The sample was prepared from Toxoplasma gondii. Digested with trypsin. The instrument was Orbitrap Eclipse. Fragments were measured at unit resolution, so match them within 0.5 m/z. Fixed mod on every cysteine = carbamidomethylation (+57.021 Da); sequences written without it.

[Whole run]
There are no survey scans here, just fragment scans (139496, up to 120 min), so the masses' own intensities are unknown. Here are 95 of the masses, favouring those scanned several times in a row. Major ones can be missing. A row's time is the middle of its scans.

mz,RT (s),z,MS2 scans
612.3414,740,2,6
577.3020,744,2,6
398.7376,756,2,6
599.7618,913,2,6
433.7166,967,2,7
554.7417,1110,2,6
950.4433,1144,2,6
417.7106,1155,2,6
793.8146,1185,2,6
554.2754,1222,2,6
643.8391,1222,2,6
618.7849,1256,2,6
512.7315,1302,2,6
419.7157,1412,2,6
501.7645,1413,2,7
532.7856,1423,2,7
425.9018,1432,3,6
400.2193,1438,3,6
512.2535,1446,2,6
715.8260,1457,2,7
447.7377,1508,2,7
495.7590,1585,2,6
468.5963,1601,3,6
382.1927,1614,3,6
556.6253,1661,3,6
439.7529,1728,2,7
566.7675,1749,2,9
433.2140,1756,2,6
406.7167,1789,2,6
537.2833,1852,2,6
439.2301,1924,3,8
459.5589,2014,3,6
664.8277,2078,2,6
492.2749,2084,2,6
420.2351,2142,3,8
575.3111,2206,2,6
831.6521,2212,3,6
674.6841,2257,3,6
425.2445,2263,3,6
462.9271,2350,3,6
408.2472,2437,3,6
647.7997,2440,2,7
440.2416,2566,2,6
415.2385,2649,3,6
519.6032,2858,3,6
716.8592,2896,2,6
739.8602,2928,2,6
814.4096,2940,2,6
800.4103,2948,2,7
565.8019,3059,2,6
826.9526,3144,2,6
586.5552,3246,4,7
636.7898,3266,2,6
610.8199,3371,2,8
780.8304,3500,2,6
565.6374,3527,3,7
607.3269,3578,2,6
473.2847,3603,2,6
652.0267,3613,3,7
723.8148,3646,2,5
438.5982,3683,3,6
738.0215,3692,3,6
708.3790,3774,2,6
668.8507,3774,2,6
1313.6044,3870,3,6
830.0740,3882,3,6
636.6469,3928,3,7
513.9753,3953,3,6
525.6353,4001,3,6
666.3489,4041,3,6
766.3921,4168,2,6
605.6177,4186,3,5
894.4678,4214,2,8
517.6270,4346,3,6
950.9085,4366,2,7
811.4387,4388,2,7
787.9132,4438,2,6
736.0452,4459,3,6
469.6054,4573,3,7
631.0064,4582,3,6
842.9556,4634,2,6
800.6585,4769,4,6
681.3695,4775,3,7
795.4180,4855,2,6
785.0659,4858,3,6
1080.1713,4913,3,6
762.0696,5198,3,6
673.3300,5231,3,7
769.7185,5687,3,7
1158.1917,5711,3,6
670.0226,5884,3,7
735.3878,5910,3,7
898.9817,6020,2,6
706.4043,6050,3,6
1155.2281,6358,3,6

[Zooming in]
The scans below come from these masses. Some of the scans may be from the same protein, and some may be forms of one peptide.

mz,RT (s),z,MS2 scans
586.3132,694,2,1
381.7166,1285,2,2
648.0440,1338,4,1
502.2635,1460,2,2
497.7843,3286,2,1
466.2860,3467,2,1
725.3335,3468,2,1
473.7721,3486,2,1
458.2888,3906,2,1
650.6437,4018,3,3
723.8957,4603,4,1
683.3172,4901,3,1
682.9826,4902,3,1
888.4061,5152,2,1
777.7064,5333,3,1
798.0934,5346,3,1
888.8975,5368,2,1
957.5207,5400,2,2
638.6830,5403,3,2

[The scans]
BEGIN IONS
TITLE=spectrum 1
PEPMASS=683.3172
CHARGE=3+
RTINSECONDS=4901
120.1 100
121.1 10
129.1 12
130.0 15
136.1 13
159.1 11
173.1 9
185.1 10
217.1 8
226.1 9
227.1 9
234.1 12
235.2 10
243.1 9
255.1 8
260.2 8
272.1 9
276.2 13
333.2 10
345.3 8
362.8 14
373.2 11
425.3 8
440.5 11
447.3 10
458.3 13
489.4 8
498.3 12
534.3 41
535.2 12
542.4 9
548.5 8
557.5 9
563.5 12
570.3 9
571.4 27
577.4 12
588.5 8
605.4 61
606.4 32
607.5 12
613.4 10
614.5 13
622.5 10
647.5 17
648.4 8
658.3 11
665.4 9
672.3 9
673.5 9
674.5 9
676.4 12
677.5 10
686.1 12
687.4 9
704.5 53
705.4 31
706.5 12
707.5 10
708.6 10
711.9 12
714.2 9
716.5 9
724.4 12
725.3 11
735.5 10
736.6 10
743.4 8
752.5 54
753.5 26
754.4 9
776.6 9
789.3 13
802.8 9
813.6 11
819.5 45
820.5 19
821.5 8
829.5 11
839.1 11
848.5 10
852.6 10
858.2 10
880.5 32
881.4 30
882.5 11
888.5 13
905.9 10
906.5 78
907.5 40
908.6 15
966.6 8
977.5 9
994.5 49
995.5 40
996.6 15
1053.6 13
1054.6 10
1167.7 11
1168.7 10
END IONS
Candidates, best first:
1. DRWFFQNFSDGLSNGEK picked at isotope +1 - 0.99
From: Rhoptry protein, putative (TGME49_315210, S8G2G8)
Marked peaks:
  276.2 y2
  333.2 y3
  447.3 y4
  534.3 y5
  647.5 y6
  704.5 y7
  819.5 y8
  906.5 y9
  1053.6 y10
  1167.7 y11
  272.1 b2
  458.3 b3
  605.4 b4
  752.5 b5
  880.5 b6
  994.5 b7
  571.4 b8²⁺
  858.2 b14²⁺
  687.4 y7-NH3
  588.5 b4-NH3
  977.5 b7-NH3
  577.4 a4
  888.5 y15²⁺ or y9-H2O
  120.1 imm(F)
  159.1 imm(W)
  535.2 y5 M+1
  606.4 b4 M+1
  705.4 y7 M+1
  753.5 b5 M+1
  820.5 y8 M+1
  907.5 y9 M+1
  1054.6 y10 M+1
  1168.7 y11 M+1

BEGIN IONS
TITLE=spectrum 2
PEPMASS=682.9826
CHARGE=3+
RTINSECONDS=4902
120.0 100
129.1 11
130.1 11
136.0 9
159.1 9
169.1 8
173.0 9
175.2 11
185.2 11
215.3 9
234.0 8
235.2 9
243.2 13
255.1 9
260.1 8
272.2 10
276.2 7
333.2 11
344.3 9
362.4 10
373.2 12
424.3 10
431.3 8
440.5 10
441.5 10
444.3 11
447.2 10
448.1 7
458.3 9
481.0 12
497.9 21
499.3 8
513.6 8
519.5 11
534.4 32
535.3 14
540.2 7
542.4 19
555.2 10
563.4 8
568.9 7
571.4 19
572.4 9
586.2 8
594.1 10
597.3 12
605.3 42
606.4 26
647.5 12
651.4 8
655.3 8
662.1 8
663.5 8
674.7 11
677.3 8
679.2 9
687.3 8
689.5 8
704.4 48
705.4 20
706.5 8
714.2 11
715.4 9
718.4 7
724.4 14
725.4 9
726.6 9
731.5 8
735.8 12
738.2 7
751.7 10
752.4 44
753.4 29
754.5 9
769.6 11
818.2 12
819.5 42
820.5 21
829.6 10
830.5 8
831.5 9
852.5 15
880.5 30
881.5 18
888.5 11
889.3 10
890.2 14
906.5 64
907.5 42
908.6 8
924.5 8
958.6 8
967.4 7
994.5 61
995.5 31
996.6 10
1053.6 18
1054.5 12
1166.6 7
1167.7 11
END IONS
Candidates, best first:
1. DRWFFQNFSDGLSNGEK - 0.99
From: Rhoptry protein, putative (TGME49_315210, S8G2G8)
Marked peaks:
  276.2 y2
  333.2 y3
  447.2 y4
  534.4 y5
  647.5 y6
  704.4 y7
  819.5 y8
  906.5 y9
  1053.6 y10
  1167.7 y11
  272.2 b2
  458.3 b3
  605.3 b4
  752.4 b5
  880.5 b6
  994.5 b7
  497.9 b7²⁺
  571.4 b8²⁺
  687.3 y7-NH3
  663.5 b10-H2O²⁺
  724.4 a5
  852.5 a6
  888.5 y15²⁺ or y9-H2O
  677.3 prec-H2O³⁺
  120.0 imm(F)
  159.1 imm(W)
  535.3 y5 M+1
  705.4 y7 M+1
  820.5 y8 M+1
  881.5 b6 M+1
  907.5 y9 M+1
  995.5 b7 M+1
  1054.5 y10 M+1

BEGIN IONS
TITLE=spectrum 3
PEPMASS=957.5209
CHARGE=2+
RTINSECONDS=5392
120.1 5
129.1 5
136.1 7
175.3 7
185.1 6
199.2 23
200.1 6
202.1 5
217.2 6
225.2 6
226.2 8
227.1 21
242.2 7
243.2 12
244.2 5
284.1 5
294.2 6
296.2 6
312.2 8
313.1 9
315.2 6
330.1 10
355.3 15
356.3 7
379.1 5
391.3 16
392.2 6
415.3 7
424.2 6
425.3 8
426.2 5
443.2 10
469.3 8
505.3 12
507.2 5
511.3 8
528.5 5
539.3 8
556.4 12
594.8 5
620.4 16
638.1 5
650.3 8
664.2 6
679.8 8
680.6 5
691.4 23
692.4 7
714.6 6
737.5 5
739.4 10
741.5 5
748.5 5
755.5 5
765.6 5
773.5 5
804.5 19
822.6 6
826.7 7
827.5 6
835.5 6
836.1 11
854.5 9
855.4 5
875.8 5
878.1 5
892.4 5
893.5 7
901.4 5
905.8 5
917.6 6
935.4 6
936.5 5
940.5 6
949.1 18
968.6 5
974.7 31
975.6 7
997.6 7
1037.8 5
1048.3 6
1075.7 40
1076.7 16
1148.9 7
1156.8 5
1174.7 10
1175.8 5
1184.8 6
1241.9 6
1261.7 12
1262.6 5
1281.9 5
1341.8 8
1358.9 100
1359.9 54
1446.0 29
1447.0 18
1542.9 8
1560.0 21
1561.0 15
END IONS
Candidates, best first:
1. LLQNSPSVTGLLADNPFK - 0.99
From: Rhoptry protein, putative (TGME49_315210, S8G2G8)
Marked peaks:
  294.2 y2
  391.3 y3
  505.3 y4
  620.4 y5
  691.4 y6
  804.5 y7
  917.6 y8
  974.7 y9
  1075.7 y10
  1174.7 y11
  1261.7 y12
  1358.9 y13
  1446.0 y14
  1560.0 y15
  227.1 b2
  355.3 b3
  469.3 b4
  556.4 b5
  940.5 b9
  997.6 b10
  1156.8 y11-H2O
  1341.8 y13-NH3
  1542.9 y15-NH3
  539.3 b5-NH3
  822.6 b8-NH3
  199.2 a2
  528.5 a5
  120.1 imm(F)
  392.2 y3 M+1
  692.4 y6 M+1
  975.6 y9 M+1
  1076.7 y10 M+1
  1175.8 y11 M+1
  1262.6 y12 M+1
  1359.9 y13 M+1
  1447.0 y14 M+1
  1561.0 y15 M+1

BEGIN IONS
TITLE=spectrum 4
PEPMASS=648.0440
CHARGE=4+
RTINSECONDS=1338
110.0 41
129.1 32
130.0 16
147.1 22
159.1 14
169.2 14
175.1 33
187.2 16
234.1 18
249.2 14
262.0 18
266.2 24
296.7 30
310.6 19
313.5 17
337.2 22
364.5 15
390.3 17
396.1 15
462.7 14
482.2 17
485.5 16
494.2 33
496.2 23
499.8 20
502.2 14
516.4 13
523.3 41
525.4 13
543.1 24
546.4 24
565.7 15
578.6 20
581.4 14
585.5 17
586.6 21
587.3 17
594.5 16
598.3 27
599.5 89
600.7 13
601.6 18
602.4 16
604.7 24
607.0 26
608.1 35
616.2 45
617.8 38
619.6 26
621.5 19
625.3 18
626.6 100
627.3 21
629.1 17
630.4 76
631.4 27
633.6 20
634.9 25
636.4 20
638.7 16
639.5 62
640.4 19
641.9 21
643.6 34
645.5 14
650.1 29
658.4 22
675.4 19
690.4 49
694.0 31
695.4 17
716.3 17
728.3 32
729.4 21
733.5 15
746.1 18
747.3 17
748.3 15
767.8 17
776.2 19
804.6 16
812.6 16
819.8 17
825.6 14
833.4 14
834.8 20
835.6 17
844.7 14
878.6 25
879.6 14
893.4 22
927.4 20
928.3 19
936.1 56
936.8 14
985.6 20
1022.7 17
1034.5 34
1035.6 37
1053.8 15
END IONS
Candidates, best first:
1. HQAWPVDSCSEHTNEHQGVGSVK - 0.99
From: Rhoptry protein, putative (TGME49_315210, S8G2G8)
Marked peaks:
  147.1 y1
  390.3 y4
  546.4 y6
  578.6 y11²⁺
  834.8 y15²⁺
  878.6 y16²⁺
  936.1 y17²⁺
  985.6 y18²⁺
  266.2 b2
  337.2 b3
  169.2 b3²⁺
  523.3 b4
  825.6 b14²⁺
  639.5 b16³⁺
  1022.7 b17²⁺
  129.1 y1-H2O
  643.6 prec-H2O⁴⁺
  110.0 imm(H)
  159.1 imm(W)

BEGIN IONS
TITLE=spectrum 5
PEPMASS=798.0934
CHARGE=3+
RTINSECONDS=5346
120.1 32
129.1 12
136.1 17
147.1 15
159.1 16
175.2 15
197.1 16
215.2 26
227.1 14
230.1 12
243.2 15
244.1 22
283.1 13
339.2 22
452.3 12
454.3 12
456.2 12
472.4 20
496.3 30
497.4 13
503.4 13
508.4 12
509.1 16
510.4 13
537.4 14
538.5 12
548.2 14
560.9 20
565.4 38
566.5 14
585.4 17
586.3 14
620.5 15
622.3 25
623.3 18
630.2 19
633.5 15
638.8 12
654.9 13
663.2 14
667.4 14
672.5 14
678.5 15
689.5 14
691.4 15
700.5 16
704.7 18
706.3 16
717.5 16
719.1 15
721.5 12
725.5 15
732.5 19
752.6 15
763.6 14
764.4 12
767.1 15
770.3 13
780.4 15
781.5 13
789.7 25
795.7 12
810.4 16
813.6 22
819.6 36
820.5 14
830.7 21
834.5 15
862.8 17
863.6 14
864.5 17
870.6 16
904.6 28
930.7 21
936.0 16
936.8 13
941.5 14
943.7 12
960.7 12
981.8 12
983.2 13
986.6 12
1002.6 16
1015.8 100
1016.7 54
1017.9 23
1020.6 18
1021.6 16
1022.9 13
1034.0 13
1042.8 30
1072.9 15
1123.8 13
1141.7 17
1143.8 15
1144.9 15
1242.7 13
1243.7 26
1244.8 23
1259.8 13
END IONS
Candidates, best first:
1. LSNHLPGDGETQQPVSFLALLR - 0.99
From: Oxidoreductase, putative (TGME49_304470, A0A125YH44)
Marked peaks:
  175.2 y1
  472.4 y4
  585.4 y5
  732.5 y6
  819.6 y7
  1015.8 y9
  1143.8 y10
  452.3 b4
  565.4 b5
  834.5 b8
  1020.6 b10
  689.5 b13²⁺
  904.6 b17²⁺
  454.3 y4-H2O
  537.4 a5
  691.4 a7
  120.1 imm(F)
  566.5 b5 M+1
  820.5 y7 M+1
  1016.7 y9 M+1

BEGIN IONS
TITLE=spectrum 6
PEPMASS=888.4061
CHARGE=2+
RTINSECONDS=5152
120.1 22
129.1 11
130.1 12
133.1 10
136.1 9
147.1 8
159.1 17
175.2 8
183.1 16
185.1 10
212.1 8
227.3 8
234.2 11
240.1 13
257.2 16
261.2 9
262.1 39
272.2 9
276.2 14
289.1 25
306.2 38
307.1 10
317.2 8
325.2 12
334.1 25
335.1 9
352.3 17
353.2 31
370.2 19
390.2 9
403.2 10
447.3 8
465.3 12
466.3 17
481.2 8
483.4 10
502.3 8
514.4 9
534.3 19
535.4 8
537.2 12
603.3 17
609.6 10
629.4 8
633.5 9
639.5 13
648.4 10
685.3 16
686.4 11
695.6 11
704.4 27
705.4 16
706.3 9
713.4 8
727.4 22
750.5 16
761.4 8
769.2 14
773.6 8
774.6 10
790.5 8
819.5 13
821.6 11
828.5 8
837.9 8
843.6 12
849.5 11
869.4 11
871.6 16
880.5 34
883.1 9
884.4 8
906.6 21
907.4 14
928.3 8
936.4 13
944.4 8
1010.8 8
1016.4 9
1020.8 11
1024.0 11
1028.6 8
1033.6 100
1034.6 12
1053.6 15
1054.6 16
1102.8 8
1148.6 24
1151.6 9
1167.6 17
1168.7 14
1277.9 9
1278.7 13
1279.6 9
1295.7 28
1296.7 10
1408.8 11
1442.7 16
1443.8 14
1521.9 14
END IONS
Against scan 2, the neutral mass is about 271.13 Da lighter. The peaks in common include that scan's y2, y4, y5, y7, y8, y9, y10 and y11. Moved by the same mass: that scan's b4 to 334.1 (b2 here), b5 to 481.2 (b3 here).
Candidates, best first:
1. WFFQNFSDGLSNGEK - 0.99
From: Rhoptry protein, putative (TGME49_315210, S8G2G8)
Marked peaks:
  147.1 y1
  276.2 y2
  447.3 y4
  534.3 y5
  704.4 y7
  819.5 y8
  906.6 y9
  1053.6 y10
  1167.6 y11
  1295.7 y12
  648.4 y12²⁺
  1442.7 y13
  334.1 b2
  481.2 b3
  629.4 y6-H2O
  317.2 b2-NH3
  1054.6 b8-H2O
  306.2 a2
  120.1 imm(F)
  535.4 y5 M+1
  907.4 y9 M+1
  1168.7 y11 M+1
  1296.7 y12 M+1

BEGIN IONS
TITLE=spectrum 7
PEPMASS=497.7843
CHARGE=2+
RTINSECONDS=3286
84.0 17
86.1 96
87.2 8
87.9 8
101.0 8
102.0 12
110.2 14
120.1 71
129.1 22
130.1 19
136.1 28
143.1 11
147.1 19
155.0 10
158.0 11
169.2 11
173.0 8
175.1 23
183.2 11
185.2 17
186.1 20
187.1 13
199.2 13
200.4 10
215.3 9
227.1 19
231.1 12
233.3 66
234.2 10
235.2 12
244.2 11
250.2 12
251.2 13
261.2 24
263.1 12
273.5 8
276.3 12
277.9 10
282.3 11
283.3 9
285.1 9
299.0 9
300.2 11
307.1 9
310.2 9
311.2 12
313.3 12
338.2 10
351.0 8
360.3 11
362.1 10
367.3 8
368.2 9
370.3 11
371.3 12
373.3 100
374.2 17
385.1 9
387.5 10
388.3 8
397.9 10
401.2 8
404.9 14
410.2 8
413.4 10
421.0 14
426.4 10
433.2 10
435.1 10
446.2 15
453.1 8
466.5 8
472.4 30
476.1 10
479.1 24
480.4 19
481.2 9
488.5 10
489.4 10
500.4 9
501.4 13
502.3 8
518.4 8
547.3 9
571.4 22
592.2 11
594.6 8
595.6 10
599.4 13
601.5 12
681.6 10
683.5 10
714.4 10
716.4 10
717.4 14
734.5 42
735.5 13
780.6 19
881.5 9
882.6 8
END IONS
Candidates, best first:
1. LFYVVPEK - 0.99
From: Uncharacterized protein (TGME49_234180, A0A125YRC7)
Marked peaks:
  147.1 y1
  276.3 y2
  373.3 y3
  472.4 y4
  571.4 y5
  734.5 y6
  881.5 y7
  261.2 b2
  129.1 y1-H2O
  717.4 y6-NH3
  233.3 a2
  120.1 imm(F)
  136.1 imm(Y)
  374.2 y3 M+1
  735.5 y6 M+1

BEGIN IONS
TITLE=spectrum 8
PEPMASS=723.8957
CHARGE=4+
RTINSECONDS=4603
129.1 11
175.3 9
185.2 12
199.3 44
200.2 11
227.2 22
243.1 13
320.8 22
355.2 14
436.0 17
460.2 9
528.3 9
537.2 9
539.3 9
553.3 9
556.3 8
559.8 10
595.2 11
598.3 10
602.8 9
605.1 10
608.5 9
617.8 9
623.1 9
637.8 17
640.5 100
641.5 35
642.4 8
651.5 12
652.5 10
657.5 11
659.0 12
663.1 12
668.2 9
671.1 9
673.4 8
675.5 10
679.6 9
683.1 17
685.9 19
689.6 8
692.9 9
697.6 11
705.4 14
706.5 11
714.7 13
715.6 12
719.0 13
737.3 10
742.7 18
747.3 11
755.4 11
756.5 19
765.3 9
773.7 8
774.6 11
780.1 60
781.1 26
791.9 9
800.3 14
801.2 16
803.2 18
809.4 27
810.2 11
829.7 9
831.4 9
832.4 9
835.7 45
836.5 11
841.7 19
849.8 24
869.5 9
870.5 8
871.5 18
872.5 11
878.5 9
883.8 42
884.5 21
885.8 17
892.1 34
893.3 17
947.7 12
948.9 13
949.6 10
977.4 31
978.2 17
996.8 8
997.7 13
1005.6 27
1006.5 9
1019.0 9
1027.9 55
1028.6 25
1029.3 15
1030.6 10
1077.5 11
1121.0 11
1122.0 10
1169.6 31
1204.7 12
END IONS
Relative to scan 3, the neutral mass is about 978.53 Da heavier. Recurring here: that scan's b2, b3 and b5.
Candidates, best first:
1. LLQNSPSVTGLLADNPFKNKDPPTAVR - 0.99
From: Rhoptry protein, putative (TGME49_315210, S8G2G8)
Marked peaks:
  175.3 y1
  640.5 y6
  755.4 y7
  742.7 y13²⁺
  800.3 y14²⁺
  835.7 y15²⁺
  892.1 y16²⁺
  977.4 y18²⁺
  1027.9 y19²⁺
  1121.0 y21²⁺
  1169.6 y22²⁺
  780.1 y22³⁺
  227.2 b2
  355.2 b3
  556.3 b5
  705.4 b14²⁺
  884.5 b17²⁺
  1005.6 b19²⁺
  539.3 b5-NH3
  199.3 a2
  948.9 y17²⁺ or b18²⁺
  997.7 y9 or b10
  641.5 y6 M+1

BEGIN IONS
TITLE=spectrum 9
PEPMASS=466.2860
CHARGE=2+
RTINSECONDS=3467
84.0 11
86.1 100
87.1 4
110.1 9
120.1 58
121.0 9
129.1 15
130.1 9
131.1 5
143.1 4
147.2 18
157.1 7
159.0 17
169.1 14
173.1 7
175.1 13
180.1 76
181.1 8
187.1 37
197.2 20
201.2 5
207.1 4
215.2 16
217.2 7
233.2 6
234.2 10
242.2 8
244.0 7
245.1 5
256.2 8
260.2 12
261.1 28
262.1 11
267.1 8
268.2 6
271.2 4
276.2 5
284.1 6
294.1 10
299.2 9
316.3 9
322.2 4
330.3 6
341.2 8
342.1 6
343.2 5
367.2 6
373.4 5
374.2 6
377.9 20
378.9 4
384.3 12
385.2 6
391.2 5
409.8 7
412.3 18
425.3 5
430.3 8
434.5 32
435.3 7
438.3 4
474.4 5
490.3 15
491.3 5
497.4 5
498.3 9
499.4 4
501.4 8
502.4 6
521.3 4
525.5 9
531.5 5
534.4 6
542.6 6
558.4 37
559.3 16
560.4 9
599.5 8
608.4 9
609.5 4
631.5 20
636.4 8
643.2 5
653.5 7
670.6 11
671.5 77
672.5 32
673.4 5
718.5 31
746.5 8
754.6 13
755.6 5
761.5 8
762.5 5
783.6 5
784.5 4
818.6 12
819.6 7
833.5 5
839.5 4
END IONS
Candidates, best first:
1. LM[+15.9949]LGAGLIK - 0.65
2. IM[+15.9949]LGAGLIK - 0.35
From: Rhoptry protein, putative (TGME49_315210, S8G2G8)
Marked peaks, assuming the first:
  147.2 y1
  260.2 y2
  373.4 y3
  430.3 y4
  501.4 y5
  558.4 y6
  671.5 y7
  818.6 y8
  261.1 b2
  374.2 b3
  129.1 y1-H2O
  242.2 y2-H2O
  233.2 a2
  819.6 y8 M+1

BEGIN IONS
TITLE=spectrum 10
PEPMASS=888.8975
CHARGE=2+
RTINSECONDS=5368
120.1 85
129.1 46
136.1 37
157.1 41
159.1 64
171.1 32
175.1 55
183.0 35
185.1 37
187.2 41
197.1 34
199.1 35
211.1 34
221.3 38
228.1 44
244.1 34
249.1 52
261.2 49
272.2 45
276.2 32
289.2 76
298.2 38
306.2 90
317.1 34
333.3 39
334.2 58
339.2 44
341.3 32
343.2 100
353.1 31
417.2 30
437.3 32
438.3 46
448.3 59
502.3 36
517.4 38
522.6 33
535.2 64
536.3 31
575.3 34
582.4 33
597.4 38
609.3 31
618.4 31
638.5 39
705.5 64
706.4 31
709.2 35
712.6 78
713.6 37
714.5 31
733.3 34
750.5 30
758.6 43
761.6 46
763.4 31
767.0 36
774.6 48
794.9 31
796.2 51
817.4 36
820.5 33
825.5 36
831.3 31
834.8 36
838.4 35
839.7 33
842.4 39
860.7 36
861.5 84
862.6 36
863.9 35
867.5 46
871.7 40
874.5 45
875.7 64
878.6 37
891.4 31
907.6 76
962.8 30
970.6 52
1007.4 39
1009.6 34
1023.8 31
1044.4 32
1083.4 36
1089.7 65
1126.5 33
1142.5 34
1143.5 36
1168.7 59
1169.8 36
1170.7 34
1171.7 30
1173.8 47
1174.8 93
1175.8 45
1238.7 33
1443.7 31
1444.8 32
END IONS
Candidates, best first:
1. WFFQNFSDGLSN[+0.9840]GEK - 0.99
From: Rhoptry protein, putative (TGME49_315210, S8G2G8)
Marked peaks:
  276.2 y2
  333.3 y3
  448.3 y4
  535.2 y5
  705.5 y7
  820.5 y8
  907.6 y9
  1168.7 y11
  1443.7 y13
  334.2 b2
  609.3 b4
  1444.8 b12
  306.2 a2
  120.1 imm(F)
  706.4 y7 M+1
  1169.8 y11 M+1

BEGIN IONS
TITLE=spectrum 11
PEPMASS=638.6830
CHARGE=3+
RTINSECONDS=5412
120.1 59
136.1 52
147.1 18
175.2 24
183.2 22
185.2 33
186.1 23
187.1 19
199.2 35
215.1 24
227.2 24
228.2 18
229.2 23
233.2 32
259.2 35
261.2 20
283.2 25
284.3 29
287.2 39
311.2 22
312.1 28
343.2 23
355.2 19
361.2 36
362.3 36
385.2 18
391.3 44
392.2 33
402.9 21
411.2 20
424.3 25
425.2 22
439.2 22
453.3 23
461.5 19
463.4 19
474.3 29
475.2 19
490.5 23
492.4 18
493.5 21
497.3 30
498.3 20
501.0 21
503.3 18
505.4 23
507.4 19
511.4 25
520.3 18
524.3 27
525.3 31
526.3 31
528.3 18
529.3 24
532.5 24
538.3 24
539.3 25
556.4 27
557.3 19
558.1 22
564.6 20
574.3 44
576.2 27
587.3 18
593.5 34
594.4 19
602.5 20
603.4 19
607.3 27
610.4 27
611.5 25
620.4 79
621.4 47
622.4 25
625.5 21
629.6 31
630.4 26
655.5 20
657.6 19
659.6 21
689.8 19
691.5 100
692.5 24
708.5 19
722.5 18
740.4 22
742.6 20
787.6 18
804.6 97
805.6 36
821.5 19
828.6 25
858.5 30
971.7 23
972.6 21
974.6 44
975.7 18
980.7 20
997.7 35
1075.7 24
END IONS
The same neutral mass as scan 3, in a different charge state and at about the same time. Shared peaks include that scan's b10, y3, y4, y5, y6, y7, y9 and y10.
Candidates, best first:
1. LLQNSPSVTGLLADNPFK - 0.99
From: Rhoptry protein, putative (TGME49_315210, S8G2G8)
Marked peaks:
  147.1 y1
  391.3 y3
  505.4 y4
  620.4 y5
  691.5 y6
  804.6 y7
  974.6 y9
  1075.7 y10
  556.4 b5
  740.4 b7
  997.7 b10
  722.5 b7-H2O
  625.5 a6
  120.1 imm(F)
  692.5 y6 M+1
  805.6 y7 M+1
  975.7 y9 M+1

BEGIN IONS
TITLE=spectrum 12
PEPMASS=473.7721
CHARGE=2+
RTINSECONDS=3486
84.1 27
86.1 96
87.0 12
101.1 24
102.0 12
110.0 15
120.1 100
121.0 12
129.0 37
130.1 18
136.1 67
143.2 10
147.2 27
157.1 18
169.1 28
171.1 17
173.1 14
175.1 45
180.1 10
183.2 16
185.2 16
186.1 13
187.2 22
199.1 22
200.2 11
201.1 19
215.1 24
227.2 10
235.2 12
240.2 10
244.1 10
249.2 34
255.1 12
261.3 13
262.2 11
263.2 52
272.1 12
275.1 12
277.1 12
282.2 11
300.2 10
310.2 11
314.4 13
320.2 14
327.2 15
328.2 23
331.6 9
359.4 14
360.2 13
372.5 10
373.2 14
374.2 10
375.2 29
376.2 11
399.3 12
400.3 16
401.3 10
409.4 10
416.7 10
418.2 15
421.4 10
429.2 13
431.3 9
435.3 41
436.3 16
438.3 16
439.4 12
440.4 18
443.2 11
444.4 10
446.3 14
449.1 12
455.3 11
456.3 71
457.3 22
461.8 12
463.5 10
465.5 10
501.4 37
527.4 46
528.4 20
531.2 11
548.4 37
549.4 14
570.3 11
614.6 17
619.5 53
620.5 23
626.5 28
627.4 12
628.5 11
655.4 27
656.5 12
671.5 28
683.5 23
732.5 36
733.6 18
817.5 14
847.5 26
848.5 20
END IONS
Candidates, best first:
1. VDLALPYR - 0.95
From: Oxidoreductase, putative (TGME49_304470, A0A125YH44)
Marked peaks:
  175.1 y1
  435.3 y3
  548.4 y4
  619.5 y5
  732.5 y6
  847.5 y7
  215.1 b2
  328.2 b3
  399.3 b4
  418.2 y3-NH3
  187.2 a2
  300.2 a3
  310.2 b3-H2O or y5²⁺
  86.1 imm(L/I)
  136.1 imm(Y)
  436.3 y3 M+1
  549.4 y4 M+1
  620.5 y5 M+1
  733.6 y6 M+1

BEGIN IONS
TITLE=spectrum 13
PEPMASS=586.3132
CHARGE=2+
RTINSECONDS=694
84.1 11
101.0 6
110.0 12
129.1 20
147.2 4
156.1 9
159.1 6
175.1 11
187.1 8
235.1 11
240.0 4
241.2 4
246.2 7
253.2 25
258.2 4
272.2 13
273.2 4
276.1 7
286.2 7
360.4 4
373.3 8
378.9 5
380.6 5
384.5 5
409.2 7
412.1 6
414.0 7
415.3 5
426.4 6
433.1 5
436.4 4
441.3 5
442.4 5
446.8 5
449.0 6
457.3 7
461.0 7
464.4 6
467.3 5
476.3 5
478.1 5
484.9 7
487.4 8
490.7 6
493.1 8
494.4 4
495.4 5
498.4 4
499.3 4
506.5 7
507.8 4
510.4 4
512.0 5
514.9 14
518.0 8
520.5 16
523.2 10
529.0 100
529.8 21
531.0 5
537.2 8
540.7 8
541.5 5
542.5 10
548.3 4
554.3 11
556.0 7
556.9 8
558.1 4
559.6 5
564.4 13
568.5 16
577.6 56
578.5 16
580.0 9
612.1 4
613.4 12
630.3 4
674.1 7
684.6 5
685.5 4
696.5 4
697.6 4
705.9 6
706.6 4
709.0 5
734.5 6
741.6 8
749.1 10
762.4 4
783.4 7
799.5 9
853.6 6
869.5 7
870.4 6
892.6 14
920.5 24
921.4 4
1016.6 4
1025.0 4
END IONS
Candidates, best first:
1. DAVQQTRPTR - 0.80
2. none of these - 0.20
From: Uncharacterized protein (TGME49_234180, A0A125YRC7), if the peptide is right
Marked peaks:
  175.1 y1
  276.1 y2
  373.3 y3
  630.3 y5
  529.0 y9²⁺
  187.1 b2
  286.2 b3
  542.5 b5
  799.5 b7
  613.4 y5-NH3
  741.6 y6-NH3
  869.5 y7-NH3
  159.1 a2
  577.6 prec-H2O²⁺

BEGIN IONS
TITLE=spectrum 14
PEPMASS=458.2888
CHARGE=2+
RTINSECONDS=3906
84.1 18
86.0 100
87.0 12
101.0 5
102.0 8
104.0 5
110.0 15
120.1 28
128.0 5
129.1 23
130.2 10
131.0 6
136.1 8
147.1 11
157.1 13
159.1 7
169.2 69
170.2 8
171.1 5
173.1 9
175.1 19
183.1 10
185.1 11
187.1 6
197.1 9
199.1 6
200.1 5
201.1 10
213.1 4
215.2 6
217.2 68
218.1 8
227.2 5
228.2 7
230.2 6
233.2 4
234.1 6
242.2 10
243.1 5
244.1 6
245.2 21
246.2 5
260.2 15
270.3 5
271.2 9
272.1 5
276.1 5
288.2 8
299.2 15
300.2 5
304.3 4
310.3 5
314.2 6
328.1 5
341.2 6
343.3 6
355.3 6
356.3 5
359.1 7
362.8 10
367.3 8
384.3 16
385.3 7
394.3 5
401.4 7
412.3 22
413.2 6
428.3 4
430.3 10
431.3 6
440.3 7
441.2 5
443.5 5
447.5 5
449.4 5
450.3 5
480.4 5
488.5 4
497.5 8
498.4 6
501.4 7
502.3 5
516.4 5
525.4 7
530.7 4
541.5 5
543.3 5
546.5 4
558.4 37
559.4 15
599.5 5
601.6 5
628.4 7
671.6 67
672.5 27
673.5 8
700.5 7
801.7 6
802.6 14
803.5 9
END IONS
Candidates, best first:
1. LMLGAGLIK - 0.65
2. IMLGAGLIK - 0.35
From: Rhoptry protein, putative (TGME49_315210, S8G2G8)
Marked peaks, assuming the first:
  147.1 y1
  260.2 y2
  430.3 y4
  501.4 y5
  558.4 y6
  671.6 y7
  802.6 y8
  245.2 b2
  543.3 b6
  129.1 y1-H2O
  242.2 y2-H2O
  227.2 b2-H2O
  217.2 a2
  104.0 imm(M)
  559.4 y6 M+1
  672.5 y7 M+1
  803.5 y8 M+1

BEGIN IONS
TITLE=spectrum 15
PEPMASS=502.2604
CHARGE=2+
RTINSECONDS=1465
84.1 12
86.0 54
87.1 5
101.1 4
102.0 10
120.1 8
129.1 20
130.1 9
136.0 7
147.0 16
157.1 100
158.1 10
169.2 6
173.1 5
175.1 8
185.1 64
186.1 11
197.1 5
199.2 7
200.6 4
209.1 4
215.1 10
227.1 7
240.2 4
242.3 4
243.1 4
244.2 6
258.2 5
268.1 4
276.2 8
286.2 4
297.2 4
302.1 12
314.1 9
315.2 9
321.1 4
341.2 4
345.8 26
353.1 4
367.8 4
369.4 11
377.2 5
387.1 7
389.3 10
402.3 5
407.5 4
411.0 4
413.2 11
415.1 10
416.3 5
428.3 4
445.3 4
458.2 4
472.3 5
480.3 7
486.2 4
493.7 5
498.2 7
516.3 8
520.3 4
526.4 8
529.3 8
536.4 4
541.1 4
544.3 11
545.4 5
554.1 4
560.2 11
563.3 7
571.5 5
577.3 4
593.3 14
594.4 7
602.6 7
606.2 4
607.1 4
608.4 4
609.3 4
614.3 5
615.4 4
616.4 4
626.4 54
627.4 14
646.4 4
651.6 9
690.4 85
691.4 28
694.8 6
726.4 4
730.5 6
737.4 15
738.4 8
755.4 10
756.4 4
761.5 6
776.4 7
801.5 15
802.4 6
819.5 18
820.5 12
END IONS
Candidates, best first:
1. ALEPGM[+15.9949]LEK - 0.99
From: Rhoptry protein, putative (TGME49_315210, S8G2G8)
Marked peaks:
  147.0 y1
  276.2 y2
  389.3 y3
  536.4 y4
  593.3 y5
  690.4 y6
  345.8 y6²⁺
  819.5 y7
  185.1 b2
  314.1 b3
  129.1 y1-H2O
  157.1 a2
  286.2 a3
  86.0 imm(L/I)
  594.4 y5 M+1
  691.4 y6 M+1
  820.5 y7 M+1

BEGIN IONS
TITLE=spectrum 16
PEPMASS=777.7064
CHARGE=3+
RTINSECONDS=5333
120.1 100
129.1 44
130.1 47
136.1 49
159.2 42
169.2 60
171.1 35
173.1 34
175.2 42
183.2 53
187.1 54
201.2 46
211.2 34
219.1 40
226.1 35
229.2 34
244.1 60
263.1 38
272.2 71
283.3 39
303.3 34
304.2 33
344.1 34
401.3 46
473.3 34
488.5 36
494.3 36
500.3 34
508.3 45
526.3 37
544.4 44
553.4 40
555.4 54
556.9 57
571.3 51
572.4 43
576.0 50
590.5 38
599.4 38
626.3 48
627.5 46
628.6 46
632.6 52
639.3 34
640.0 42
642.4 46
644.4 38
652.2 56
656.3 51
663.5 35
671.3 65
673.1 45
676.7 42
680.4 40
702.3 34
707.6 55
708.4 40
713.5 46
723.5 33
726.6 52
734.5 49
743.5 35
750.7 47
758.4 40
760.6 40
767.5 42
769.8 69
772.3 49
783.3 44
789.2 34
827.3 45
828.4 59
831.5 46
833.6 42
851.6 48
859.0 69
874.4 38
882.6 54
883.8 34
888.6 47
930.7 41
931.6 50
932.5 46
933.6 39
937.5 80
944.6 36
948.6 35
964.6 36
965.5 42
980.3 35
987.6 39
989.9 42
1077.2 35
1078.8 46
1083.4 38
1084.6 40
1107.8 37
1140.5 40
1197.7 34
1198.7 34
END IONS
Candidates, best first:
1. HASGLCPVDFLFCNAAAVEPR - 0.99
From: Oxidoreductase, putative (TGME49_304470, A0A125YH44)
Marked peaks:
  175.2 y1
  272.2 y2
  401.3 y3
  500.3 y4
  571.3 y5
  642.4 y6
  713.5 y7
  827.3 y8
  987.6 y9
  989.9 y17²⁺
  626.3 b6
  723.5 b7
  937.5 b9
  599.4 b11²⁺
  673.1 b12²⁺
  120.1 imm(F)

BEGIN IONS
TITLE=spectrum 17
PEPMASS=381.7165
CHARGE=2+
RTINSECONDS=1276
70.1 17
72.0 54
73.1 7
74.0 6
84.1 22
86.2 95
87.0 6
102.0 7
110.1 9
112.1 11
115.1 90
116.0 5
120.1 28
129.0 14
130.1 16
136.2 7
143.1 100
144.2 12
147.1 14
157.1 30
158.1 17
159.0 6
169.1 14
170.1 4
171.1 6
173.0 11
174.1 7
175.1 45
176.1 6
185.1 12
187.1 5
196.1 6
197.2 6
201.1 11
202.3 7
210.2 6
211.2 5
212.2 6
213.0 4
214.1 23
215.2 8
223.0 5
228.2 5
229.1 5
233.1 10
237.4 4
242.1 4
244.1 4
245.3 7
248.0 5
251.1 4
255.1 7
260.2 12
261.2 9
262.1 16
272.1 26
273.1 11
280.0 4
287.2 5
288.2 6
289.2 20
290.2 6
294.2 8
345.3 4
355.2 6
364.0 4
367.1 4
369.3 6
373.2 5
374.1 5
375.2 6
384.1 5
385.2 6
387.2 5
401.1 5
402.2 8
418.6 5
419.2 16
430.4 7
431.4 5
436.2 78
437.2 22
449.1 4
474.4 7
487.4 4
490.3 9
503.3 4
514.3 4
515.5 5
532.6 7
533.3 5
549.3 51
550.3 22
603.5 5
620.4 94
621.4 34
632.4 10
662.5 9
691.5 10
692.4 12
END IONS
Candidates, best first:
1. AAALFNR - 0.99
From: Rhoptry protein, putative (TGME49_315210, S8G2G8)
Marked peaks:
  175.1 y1
  289.2 y2
  436.2 y3
  549.3 y4
  620.4 y5
  691.5 y6
  143.1 b2
  214.1 b3
  157.1 y1-H2O
  272.1 y2-NH3
  419.2 y3-NH3
  196.1 b3-H2O
  115.1 a2
  86.2 imm(L/I)
  120.1 imm(F)
  437.2 y3 M+1
  550.3 y4 M+1
  621.4 y5 M+1

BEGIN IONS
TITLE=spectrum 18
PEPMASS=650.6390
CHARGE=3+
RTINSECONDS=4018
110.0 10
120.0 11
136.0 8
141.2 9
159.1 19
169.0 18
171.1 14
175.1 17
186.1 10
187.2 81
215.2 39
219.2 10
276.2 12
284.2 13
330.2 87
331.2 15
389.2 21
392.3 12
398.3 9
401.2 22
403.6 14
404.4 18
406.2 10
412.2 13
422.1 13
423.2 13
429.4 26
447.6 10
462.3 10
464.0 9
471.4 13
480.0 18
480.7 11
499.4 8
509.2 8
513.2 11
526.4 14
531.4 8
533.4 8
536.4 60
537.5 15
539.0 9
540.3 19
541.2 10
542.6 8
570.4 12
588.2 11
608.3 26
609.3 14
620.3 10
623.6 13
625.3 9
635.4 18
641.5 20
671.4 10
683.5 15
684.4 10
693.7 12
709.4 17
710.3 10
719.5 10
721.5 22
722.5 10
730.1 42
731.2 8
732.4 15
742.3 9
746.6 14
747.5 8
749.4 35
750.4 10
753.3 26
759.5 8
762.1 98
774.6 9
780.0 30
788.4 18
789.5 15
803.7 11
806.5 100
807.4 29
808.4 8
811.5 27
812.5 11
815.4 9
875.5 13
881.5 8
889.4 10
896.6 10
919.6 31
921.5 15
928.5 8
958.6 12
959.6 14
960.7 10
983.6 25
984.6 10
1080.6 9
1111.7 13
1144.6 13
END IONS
Candidates, best first:
1. SVVHFLQM[+15.9949]ADPTWSCR - 0.99
From: Rhoptry protein, putative (TGME49_315210, S8G2G8)
Marked peaks:
  175.1 y1
  422.1 y3
  608.3 y4
  709.4 y5
  806.5 y6
  921.5 y7
  187.2 b2
  683.5 b6
  811.5 b7
  958.6 b8
  480.0 b8²⁺
  1144.6 b10
  788.4 y6-H2O
  570.4 b5 or y9²⁺
  110.0 imm(H)
  120.0 imm(F)
  159.1 imm(W)
  710.3 y5 M+1
  807.4 y6 M+1
  812.5 b7 M+1

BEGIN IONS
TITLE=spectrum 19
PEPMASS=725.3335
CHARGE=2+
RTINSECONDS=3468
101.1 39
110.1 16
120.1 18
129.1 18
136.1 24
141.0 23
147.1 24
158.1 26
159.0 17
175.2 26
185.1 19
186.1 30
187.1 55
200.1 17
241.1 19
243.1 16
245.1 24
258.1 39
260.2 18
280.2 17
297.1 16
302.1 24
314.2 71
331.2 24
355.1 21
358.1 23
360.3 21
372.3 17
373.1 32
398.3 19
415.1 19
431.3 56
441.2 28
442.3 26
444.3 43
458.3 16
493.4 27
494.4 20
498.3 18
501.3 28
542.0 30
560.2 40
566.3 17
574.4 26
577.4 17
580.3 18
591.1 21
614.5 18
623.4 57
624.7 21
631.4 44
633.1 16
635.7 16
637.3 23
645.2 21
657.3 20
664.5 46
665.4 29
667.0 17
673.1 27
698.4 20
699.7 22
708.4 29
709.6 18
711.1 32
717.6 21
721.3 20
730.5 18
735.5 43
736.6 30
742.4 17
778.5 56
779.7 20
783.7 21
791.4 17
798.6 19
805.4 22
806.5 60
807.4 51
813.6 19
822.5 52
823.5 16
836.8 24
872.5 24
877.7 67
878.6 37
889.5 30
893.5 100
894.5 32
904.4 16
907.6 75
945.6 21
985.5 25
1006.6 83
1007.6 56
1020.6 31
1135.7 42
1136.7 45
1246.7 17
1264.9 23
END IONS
Candidates, best first:
1. ADADALANAADFER - 0.99
From: DEAD/DEAH box helicase domain-containing protein (TGME49_222140, S8GJM0)
Marked peaks:
  175.2 y1
  566.3 y4
  637.3 y5
  708.4 y6
  822.5 y7
  893.5 y8
  1006.6 y9
  187.1 b2
  258.1 b3
  373.1 b4
  444.3 b5
  742.4 b8
  1246.7 y12-NH3
  355.1 b4-H2O
  120.1 imm(F)
  823.5 y7 M+1
  894.5 y8 M+1
  1007.6 y9 M+1

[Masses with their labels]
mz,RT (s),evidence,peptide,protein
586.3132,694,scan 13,DAVQQTRPTR (uncertain),"Uncharacterized protein (A0A125YRC7), if the peptide is right"
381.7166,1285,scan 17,AAALFNR,"Rhoptry protein, putative (S8G2G8)"
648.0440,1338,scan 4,HQAWPVDSCSEHTNEHQGVGSVK,"Rhoptry protein, putative (S8G2G8)"
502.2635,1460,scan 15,ALEPGM[+15.9949]LEK,"Rhoptry protein, putative (S8G2G8)"
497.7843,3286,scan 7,LFYVVPEK,Uncharacterized protein (A0A125YRC7)
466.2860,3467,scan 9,LM[+15.9949]LGAGLIK (I or L uncertain),"Rhoptry protein, putative (S8G2G8)"
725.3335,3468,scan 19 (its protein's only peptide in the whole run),ADADALANAADFER,DEAD/DEAH box helicase domain-containing protein (S8GJM0) (rests on one peptide)
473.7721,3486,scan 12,VDLALPYR,"Oxidoreductase, putative (A0A125YH44)"
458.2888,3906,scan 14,LMLGAGLIK (I or L uncertain),"Rhoptry protein, putative (S8G2G8)"
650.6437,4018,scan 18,SVVHFLQM[+15.9949]ADPTWSCR,"Rhoptry protein, putative (S8G2G8)"
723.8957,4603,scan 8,LLQNSPSVTGLLADNPFKNKDPPTAVR,"Rhoptry protein, putative (S8G2G8)"
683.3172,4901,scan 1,DRWFFQNFSDGLSNGEK picked at isotope +1,"Rhoptry protein, putative (S8G2G8)"
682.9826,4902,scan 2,DRWFFQNFSDGLSNGEK,"Rhoptry protein, putative (S8G2G8)"
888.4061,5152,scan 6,WFFQNFSDGLSNGEK,"Rhoptry protein, putative (S8G2G8)"
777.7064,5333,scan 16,HASGLCPVDFLFCNAAAVEPR,"Oxidoreductase, putative (A0A125YH44)"
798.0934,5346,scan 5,LSNHLPGDGETQQPVSFLALLR,"Oxidoreductase, putative (A0A125YH44)"
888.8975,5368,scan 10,WFFQNFSDGLSN[+0.9840]GEK,"Rhoptry protein, putative (S8G2G8)"
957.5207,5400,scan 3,LLQNSPSVTGLLADNPFK,"Rhoptry protein, putative (S8G2G8)"
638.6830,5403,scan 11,LLQNSPSVTGLLADNPFK,"Rhoptry protein, putative (S8G2G8)"

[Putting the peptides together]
- Scans 1, 2, 3, 4, 6, 8, 9, 10, 11, 14, 15, 17 and 18: 9 peptides of Rhoptry protein, putative (TGME49_315210, S8G2G8). These scans cover residues 24-40, 46-61, 66-74, 245-253, 385-407, 712-738 and 994-1000 of its 1010 residues.
- Scans 5, 12 and 16: 3 peptides of Oxidoreductase, putative (TGME49_304470, A0A125YH44). These scans cover residues 111-132, 148-155 and 271-291 of its 503 residues.